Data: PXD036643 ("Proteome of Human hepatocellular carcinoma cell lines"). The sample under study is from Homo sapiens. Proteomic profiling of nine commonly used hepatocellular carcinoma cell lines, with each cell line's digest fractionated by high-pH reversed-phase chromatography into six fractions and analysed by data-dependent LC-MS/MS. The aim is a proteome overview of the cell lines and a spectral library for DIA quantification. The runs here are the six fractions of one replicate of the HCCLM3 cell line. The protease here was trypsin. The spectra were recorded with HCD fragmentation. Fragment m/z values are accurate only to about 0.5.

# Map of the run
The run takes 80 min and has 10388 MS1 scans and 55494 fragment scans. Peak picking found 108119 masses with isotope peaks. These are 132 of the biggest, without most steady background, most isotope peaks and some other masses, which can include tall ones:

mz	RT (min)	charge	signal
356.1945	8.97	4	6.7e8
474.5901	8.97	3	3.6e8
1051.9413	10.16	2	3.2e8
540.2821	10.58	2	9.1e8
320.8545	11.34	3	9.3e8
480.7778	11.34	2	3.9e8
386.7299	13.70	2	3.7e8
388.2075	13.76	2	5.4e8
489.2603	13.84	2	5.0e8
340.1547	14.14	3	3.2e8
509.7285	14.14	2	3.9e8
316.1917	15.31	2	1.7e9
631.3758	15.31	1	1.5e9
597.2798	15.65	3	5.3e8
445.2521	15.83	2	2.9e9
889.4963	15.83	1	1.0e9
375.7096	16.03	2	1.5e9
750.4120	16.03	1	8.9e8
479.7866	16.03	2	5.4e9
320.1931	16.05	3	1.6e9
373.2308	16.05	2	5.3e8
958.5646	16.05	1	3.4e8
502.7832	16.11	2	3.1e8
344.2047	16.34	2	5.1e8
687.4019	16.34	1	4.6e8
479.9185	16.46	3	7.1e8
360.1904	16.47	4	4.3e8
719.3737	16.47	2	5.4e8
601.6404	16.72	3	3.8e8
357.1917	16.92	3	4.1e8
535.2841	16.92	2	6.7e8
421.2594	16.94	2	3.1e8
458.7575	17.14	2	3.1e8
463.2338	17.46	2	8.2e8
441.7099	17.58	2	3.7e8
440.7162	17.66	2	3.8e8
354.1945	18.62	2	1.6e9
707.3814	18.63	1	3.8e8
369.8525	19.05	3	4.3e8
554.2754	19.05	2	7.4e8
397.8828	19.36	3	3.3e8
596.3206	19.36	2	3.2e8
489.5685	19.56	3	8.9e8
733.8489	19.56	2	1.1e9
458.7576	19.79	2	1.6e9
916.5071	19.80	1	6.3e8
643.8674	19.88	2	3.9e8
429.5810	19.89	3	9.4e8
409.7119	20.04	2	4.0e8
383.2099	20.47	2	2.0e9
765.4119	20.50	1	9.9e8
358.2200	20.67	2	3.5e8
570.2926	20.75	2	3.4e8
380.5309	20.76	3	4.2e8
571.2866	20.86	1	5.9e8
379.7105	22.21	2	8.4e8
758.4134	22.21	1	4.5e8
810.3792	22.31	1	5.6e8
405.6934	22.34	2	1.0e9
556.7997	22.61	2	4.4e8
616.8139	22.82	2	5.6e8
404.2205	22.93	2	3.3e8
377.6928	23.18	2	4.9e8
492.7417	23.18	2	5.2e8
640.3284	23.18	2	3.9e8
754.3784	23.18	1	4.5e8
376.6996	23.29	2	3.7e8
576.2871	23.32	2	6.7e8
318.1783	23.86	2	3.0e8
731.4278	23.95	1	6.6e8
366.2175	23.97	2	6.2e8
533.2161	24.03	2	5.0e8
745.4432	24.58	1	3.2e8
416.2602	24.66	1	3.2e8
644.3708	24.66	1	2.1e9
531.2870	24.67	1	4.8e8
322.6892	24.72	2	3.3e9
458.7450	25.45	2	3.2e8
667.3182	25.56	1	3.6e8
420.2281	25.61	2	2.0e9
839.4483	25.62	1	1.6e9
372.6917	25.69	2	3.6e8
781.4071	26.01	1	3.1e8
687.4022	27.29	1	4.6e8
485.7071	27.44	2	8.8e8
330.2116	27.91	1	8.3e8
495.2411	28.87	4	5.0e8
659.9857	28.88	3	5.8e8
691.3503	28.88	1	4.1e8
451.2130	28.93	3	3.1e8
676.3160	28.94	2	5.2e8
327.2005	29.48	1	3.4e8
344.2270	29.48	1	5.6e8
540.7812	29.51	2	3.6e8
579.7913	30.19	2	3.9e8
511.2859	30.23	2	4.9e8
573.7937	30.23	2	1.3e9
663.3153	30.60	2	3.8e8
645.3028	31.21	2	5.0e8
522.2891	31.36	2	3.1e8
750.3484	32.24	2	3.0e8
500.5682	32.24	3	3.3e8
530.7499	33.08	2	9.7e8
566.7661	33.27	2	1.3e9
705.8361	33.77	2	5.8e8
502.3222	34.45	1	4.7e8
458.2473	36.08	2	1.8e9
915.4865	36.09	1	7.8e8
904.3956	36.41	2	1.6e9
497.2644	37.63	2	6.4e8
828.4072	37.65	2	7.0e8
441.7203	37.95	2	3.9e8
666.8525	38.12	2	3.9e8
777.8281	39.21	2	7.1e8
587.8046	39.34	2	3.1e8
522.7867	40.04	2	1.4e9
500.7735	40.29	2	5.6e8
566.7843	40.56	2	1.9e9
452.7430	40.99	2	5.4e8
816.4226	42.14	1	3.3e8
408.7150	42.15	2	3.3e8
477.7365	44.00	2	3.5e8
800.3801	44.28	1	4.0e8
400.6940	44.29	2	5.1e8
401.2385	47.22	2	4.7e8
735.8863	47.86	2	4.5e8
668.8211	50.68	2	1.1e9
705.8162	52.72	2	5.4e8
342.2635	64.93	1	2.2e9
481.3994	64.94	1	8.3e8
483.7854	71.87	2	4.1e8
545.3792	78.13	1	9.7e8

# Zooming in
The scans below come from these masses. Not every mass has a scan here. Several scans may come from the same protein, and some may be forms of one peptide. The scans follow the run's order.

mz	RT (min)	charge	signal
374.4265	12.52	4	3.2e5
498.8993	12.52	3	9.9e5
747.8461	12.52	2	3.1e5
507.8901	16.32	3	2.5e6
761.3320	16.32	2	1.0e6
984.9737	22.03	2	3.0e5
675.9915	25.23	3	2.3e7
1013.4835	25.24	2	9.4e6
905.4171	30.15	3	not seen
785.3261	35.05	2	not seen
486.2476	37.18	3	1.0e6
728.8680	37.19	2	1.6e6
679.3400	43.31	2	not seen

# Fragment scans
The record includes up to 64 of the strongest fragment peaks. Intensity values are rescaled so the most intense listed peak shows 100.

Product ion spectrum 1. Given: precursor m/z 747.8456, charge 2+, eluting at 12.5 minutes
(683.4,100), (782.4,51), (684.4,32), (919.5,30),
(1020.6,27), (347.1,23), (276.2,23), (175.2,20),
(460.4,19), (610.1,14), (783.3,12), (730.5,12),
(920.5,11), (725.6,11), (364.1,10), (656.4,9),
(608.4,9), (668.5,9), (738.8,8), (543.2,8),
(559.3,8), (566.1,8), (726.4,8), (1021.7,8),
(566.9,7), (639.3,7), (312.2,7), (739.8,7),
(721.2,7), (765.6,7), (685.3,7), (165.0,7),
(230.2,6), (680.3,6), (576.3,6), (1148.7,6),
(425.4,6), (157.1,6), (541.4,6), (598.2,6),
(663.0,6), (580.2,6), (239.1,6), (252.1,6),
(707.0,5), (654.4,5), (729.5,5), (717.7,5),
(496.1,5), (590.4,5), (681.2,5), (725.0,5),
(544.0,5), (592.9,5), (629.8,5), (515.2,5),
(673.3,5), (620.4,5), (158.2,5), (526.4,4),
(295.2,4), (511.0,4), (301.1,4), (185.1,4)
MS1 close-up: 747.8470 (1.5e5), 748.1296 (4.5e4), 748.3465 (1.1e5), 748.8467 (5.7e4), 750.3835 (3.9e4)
Ions assigned:
175.2 → y1
312.2 → y2
425.4 → y3
668.5 → y6
725.6 → y7
782.4 → y8
919.5 → y9
460.4 → y9^2+
1020.6 → y10
511.0 → y10^2+
1148.7 → y11
276.2 → b2
347.1 → b3
576.3 → b5
157.1 → y1-H2O
295.2 → y2-NH3
559.3 → b5-NH3
738.8 → prec-H2O^2+
783.3 → y8 iso1
920.5 → y9 iso1
1021.7 → y10 iso1
Rank 1: C[+57.0215]DAQTHGGATALHR
Match probability: 99%
Not ruled out: none

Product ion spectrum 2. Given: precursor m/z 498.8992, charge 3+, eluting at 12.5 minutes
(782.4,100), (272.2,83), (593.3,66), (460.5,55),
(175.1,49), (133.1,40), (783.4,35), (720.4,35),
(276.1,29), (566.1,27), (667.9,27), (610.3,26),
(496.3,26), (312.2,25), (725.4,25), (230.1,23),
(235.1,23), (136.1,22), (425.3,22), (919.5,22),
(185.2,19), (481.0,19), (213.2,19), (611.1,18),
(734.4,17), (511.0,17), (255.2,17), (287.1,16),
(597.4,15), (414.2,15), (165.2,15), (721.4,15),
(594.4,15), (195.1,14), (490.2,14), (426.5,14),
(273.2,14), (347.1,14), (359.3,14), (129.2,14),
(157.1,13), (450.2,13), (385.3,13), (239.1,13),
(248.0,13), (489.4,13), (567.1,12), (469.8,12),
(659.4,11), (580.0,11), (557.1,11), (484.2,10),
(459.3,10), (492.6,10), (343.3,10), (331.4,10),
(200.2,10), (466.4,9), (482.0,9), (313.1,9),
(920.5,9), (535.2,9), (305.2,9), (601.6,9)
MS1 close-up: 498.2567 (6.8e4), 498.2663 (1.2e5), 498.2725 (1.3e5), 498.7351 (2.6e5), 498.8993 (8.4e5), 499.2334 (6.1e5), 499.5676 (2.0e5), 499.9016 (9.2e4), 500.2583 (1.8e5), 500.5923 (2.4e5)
The same neutral mass as scan 1, in a different charge state and at about the same time. The peaks in common include that scan's y1, y2, y3, y7, y8, y9, y9^2+ and y10^2+.
Ions assigned:
175.1 → y1
312.2 → y2
425.3 → y3
213.2 → y3^2+
496.3 → y4
597.4 → y5
725.4 → y7
782.4 → y8
919.5 → y9
460.5 → y9^2+
511.0 → y10^2+
610.3 → y12^2+
667.9 → y13^2+
276.1 → b2
347.1 → b3
414.2 → b8^2+
133.1 → a1
783.4 → y8 iso1
920.5 → y9 iso1
Rank 1: C[+57.0215]DAQTHGGATALHR
Match probability: 99%
Not ruled out: none

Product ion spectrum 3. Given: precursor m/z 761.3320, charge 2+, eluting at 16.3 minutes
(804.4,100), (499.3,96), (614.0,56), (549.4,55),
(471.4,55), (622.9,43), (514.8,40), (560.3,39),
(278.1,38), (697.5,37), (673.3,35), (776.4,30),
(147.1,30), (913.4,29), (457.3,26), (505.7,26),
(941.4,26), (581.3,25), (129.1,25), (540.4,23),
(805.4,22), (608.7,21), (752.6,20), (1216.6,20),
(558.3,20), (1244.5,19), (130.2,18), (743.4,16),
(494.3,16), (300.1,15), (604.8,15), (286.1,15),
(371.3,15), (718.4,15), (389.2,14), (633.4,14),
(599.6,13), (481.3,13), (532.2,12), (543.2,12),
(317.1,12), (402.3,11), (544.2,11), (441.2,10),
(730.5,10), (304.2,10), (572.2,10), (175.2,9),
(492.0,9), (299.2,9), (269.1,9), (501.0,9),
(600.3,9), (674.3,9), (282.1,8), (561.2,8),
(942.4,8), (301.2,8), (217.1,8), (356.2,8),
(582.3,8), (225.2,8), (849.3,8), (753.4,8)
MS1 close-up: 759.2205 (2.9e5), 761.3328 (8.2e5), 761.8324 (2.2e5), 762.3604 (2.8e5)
Ions assigned:
147.1 → y1
278.1 → y2
494.3 → y4
581.3 → y5
718.4 → y6
849.3 → y7
317.1 → b2
560.3 → b4
673.3 → b5
804.4 → b6
941.4 → b7
471.4 → b7^2+
514.8 → b8^2+
558.3 → b9^2+
1244.5 → b10
622.9 → b10^2+
129.1 → y1-H2O
389.2 → y3-H2O
299.2 → b2-H2O
300.1 → b2-NH3
543.2 → b4-NH3
532.2 → a4
913.4 → a7
752.6 → prec-H2O^2+
561.2 → b4 iso1
582.3 → y5 iso1
674.3 → b5 iso1
805.4 → b6 iso1
942.4 → b7 iso1
Rank 1: C[+57.0215]RNEIMHSSEMK
Match probability: 99%
Not ruled out: none

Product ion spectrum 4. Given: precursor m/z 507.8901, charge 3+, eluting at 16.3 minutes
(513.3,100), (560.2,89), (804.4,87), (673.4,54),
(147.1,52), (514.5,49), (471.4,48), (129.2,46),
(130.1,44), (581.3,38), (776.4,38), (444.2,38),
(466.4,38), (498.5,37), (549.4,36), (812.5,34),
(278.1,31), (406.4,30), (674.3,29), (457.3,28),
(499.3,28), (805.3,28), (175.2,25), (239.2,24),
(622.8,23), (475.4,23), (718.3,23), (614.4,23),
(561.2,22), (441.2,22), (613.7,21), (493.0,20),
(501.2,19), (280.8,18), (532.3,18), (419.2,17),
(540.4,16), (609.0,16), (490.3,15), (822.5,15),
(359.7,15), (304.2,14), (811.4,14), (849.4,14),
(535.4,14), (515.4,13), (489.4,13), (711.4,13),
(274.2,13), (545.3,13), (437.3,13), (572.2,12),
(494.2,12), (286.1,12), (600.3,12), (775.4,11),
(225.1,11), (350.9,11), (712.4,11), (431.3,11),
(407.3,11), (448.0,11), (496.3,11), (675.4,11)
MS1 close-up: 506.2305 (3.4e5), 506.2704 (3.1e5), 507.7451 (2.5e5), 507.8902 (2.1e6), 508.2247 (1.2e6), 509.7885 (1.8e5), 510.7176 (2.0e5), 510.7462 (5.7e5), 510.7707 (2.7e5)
The same neutral mass as scan 3, in a different charge state and at about the same time. Shared peaks include scan 3's b7^2+, b10^2+, y1, y2, y4, y5, y6 and y7.
Ions assigned:
147.1 → y1
278.1 → y2
494.2 → y4
581.3 → y5
718.3 → y6
359.7 → y6^2+
849.4 → y7
431.3 → b3
560.2 → b4
280.8 → b4^2+
673.4 → b5
804.4 → b6
471.4 → b7^2+
622.8 → b10^2+
129.2 → y1-H2O
549.4 → b9-H2O^2+
532.3 → a4
561.2 → b4 iso1
674.3 → b5 iso1
805.3 → b6 iso1
Rank 1: C[+57.0215]RNEIMHSSEMK
Match probability: 99%
Not ruled out: none

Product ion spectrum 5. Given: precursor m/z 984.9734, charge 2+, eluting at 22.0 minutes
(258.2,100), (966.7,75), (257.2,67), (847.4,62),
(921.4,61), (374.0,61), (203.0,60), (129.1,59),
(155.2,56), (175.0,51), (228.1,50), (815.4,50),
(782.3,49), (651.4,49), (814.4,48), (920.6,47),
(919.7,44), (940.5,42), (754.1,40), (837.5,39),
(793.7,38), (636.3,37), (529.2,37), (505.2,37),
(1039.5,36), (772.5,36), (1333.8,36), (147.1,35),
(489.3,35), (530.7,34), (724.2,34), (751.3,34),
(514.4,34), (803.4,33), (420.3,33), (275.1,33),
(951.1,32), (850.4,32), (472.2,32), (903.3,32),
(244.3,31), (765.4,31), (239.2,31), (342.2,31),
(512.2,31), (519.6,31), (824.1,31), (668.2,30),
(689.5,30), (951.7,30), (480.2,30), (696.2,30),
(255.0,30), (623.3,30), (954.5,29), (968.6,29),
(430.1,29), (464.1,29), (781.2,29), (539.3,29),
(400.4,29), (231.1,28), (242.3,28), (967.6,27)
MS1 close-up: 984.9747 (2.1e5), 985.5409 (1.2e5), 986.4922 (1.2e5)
Ions assigned:
147.1 → y1
275.1 → y2
489.3 → y4
689.5 → y6
919.7 → y8
231.1 → b2
129.1 → y1-H2O
257.2 → y2-H2O
696.2 → y13-H2O^2+
203.0 → a2
Rank 1: VMGGQSAGPQHTEAETIQK
Match probability: 85%
Not ruled out: something else (15%)

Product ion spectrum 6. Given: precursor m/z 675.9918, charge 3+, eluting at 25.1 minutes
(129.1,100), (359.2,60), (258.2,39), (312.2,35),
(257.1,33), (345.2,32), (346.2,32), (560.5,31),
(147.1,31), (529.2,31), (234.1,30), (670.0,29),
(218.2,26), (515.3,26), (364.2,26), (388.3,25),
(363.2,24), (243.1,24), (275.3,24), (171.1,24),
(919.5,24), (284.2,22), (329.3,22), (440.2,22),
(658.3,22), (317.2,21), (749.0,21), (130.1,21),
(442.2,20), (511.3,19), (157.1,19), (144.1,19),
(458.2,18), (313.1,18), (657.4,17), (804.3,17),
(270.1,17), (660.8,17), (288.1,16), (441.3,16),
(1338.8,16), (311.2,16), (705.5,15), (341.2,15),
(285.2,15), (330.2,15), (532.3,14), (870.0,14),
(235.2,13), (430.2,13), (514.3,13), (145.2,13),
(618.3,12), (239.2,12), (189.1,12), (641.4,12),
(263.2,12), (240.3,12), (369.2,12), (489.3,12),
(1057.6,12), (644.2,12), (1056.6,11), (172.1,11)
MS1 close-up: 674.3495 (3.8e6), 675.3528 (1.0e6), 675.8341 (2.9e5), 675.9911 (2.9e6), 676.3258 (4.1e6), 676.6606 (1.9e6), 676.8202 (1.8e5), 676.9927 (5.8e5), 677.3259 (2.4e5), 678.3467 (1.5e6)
Relative to scan 5, this peptide measures about 57.02 Da heavier. Recurring here: scan 5's y1, y2, y4 and y8. Shifted by that mass: scan 5's b2 to 288.1 (b3 here).
Ions assigned:
147.1 → y1
275.3 → y2
388.3 → y3
489.3 → y4
919.5 → y8
1056.6 → y9
529.2 → y9^2+
641.4 → y11^2+
1338.8 → y12
705.5 → y13^2+
749.0 → y14^2+
870.0 → y17^2+
657.4 → y19^3+
157.1 → b2
288.1 → b3
345.2 → b4
258.2 → y2-NH3
270.1 → b3-H2O
317.2 → a4
129.1 → a2 or y1-H2O
618.3 → y5 or y18-H2O^3+
Rank 1: GVMGGQSAGPQHTEAETIQK
Match probability: 99%
Not ruled out: none

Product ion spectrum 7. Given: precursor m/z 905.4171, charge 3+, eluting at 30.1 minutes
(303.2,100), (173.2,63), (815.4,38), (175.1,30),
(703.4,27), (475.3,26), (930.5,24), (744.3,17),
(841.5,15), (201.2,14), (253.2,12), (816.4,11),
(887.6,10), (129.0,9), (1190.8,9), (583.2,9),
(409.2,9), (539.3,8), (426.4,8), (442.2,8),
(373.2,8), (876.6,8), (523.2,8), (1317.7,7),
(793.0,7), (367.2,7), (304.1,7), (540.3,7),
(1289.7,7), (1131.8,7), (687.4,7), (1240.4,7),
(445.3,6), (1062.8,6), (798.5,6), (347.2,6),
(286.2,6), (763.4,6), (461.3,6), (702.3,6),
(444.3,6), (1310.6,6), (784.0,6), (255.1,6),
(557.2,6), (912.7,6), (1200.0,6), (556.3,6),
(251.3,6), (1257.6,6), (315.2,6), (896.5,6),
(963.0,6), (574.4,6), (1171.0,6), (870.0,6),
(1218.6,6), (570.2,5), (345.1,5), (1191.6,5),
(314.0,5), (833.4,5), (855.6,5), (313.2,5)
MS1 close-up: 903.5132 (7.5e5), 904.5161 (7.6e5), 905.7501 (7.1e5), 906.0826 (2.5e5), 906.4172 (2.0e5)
Ions assigned:
175.1 → y1
303.2 → y2
475.3 → y4
687.4 → y6
744.3 → y7
815.4 → y8
930.5 → y9
1310.6 → y12
1200.0 → y23^2+
1257.6 → y24^2+
201.2 → b2
373.2 → b4
444.3 → b5
1218.6 → b12
1317.7 → b13
286.2 → y2-NH3
798.5 → y8-NH3
702.3 → b7-H2O
173.2 → a2
816.4 → y8 iso1
Rank 1: SLDGAEFSRPASVSENHDAGPDGDKR
Match probability: 99%
Not ruled out: none

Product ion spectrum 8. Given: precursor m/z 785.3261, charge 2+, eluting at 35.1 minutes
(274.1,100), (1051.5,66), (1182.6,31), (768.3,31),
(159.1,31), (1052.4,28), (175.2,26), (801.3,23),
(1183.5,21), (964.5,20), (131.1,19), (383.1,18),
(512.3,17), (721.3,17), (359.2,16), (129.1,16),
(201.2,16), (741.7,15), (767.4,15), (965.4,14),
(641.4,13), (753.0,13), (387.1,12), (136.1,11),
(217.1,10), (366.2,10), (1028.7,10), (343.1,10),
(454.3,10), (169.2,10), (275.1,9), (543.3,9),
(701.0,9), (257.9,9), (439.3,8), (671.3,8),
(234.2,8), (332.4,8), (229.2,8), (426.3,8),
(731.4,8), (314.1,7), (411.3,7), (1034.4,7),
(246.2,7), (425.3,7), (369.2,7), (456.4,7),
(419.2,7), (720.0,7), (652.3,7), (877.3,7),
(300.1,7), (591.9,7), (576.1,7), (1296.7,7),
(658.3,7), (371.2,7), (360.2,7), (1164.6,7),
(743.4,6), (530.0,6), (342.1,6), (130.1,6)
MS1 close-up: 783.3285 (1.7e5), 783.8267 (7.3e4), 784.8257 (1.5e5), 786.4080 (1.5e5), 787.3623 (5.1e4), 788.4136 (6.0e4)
Ions assigned: no assignments
Rank 1: unidentified

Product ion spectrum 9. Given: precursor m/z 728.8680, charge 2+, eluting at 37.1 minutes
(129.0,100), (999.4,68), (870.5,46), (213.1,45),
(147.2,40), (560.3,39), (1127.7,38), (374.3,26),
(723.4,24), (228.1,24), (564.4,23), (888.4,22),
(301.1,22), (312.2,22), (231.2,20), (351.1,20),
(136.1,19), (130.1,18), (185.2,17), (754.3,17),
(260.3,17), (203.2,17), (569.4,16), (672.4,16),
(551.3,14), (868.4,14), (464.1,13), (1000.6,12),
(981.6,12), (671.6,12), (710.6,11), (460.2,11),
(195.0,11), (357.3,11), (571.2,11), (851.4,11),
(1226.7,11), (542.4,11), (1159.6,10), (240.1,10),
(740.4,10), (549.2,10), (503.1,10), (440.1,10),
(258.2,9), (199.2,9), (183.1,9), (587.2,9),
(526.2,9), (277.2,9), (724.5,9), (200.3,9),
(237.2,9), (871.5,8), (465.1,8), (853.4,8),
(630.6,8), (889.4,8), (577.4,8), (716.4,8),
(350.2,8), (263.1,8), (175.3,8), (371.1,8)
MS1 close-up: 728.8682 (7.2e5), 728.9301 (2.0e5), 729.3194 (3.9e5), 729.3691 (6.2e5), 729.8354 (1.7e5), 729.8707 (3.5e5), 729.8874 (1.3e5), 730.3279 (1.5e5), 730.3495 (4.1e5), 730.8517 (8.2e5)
Ions assigned:
147.2 → y1
260.3 → y2
374.3 → y3
560.3 → y5
723.4 → y6
870.5 → y7
999.4 → y8
1127.7 → y9
564.4 → y9^2+
1226.7 → y10
231.2 → b2
587.2 → b5
129.0 → y1-H2O
853.4 → y7-NH3
213.1 → b2-H2O
312.2 → b3-H2O
716.4 → b6-H2O
542.4 → b9^2+ or y5-H2O
136.1 → Imm-Y
724.5 → y6 iso1
871.5 → y7 iso1
1000.6 → y8 iso1
Rank 1: ETVKEFYGENIK
Match probability: 99%
Not ruled out: none

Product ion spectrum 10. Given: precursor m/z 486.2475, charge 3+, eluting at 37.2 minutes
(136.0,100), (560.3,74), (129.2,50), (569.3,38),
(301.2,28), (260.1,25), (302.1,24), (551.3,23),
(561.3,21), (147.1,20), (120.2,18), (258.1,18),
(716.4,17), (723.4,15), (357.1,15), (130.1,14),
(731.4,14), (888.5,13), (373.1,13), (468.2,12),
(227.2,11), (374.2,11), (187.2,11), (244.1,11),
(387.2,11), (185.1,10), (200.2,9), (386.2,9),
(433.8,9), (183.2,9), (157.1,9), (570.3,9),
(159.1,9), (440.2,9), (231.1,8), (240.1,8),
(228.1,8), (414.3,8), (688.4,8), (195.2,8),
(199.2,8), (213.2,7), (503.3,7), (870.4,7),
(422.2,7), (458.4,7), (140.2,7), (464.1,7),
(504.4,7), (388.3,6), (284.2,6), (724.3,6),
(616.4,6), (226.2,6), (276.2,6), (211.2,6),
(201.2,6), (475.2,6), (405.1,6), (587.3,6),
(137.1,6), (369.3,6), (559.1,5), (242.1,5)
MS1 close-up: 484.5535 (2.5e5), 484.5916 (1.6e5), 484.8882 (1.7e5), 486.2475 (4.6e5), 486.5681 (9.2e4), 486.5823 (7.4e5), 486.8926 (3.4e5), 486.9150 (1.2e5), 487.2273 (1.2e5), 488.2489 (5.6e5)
The same neutral mass as scan 9, at another charge and at about the same time. Recurring here: that scan's b2, b5, y1, y2, y3, y5, y6 and y7.
Ions assigned:
147.1 → y1
260.1 → y2
374.2 → y3
503.3 → y4
560.3 → y5
723.4 → y6
870.4 → y7
231.1 → b2
458.4 → b4
587.3 → b5
129.2 → y1-H2O
242.1 → y2-H2O
569.3 → b5-H2O
440.2 → b4-H2O or b7-H2O^2+
120.2 → Imm-F
136.0 → Imm-Y
561.3 → y5 iso1
724.3 → y6 iso1
Rank 1: ETVKEFYGENIK
Match probability: 99%
Not ruled out: none

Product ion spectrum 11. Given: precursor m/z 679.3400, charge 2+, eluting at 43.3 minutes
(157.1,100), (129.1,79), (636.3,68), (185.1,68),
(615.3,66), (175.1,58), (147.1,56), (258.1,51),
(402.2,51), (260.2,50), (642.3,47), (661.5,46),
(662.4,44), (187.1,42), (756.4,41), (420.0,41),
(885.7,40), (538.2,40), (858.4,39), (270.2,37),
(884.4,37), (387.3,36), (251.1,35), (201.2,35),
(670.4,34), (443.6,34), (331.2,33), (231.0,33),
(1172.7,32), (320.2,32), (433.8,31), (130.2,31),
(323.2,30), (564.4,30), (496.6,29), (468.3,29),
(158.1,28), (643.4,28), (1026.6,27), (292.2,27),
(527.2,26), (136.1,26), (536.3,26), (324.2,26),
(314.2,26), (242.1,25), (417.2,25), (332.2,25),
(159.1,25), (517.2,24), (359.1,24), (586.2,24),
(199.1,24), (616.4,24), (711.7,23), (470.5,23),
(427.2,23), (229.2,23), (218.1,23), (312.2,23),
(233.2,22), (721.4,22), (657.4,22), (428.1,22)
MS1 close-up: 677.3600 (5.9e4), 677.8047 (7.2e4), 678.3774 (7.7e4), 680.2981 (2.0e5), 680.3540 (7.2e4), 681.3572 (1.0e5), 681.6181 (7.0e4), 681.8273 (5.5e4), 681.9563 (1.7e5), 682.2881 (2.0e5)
Ions assigned:
147.1 → y1
218.1 → y2
332.2 → y3
721.4 → y6
858.4 → y7
187.1 → b2
258.1 → b3
387.3 → b4
1026.6 → b9
129.1 → y1-H2O
314.2 → y3-H2O
359.1 → a4
670.4 → prec-H2O^2+
Rank 1: GEAEIHFLENAK
Match probability: 99%
Not ruled out: none

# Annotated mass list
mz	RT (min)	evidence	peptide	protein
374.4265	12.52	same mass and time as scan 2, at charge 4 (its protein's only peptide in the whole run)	C[+57.0215]DAQTHGGATALHR	ANKRD39 (rests on one peptide)
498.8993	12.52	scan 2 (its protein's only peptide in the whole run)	C[+57.0215]DAQTHGGATALHR	ANKRD39 (rests on one peptide)
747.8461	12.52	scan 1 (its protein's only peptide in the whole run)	C[+57.0215]DAQTHGGATALHR	ANKRD39 (rests on one peptide)
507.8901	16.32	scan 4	C[+57.0215]RNEIMHSSEMK	CXorf38
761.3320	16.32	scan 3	C[+57.0215]RNEIMHSSEMK	CXorf38
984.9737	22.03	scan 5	VMGGQSAGPQHTEAETIQK	USO1
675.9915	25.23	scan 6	GVMGGQSAGPQHTEAETIQK	USO1
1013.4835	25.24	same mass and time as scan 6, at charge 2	GVMGGQSAGPQHTEAETIQK	USO1
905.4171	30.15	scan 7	SLDGAEFSRPASVSENHDAGPDGDKR	EPB41L1
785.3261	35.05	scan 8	unassigned	-
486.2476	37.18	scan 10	ETVKEFYGENIK	ALDH3A2
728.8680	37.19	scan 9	ETVKEFYGENIK	ALDH3A2
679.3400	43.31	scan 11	GEAEIHFLENAK	EPB41L1

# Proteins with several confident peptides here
- Scans 5 and 6: 2 peptides of General vesicular transport factor p115 (USO1, O60763). These scans cover residues 6-25 of its 962 residues.
- Scans 7 and 11: 2 peptides of Band 4.1-like protein 1 (EPB41L1, Q9H4G0). These scans cover residues 267-278 and 430-455 of its 881 residues.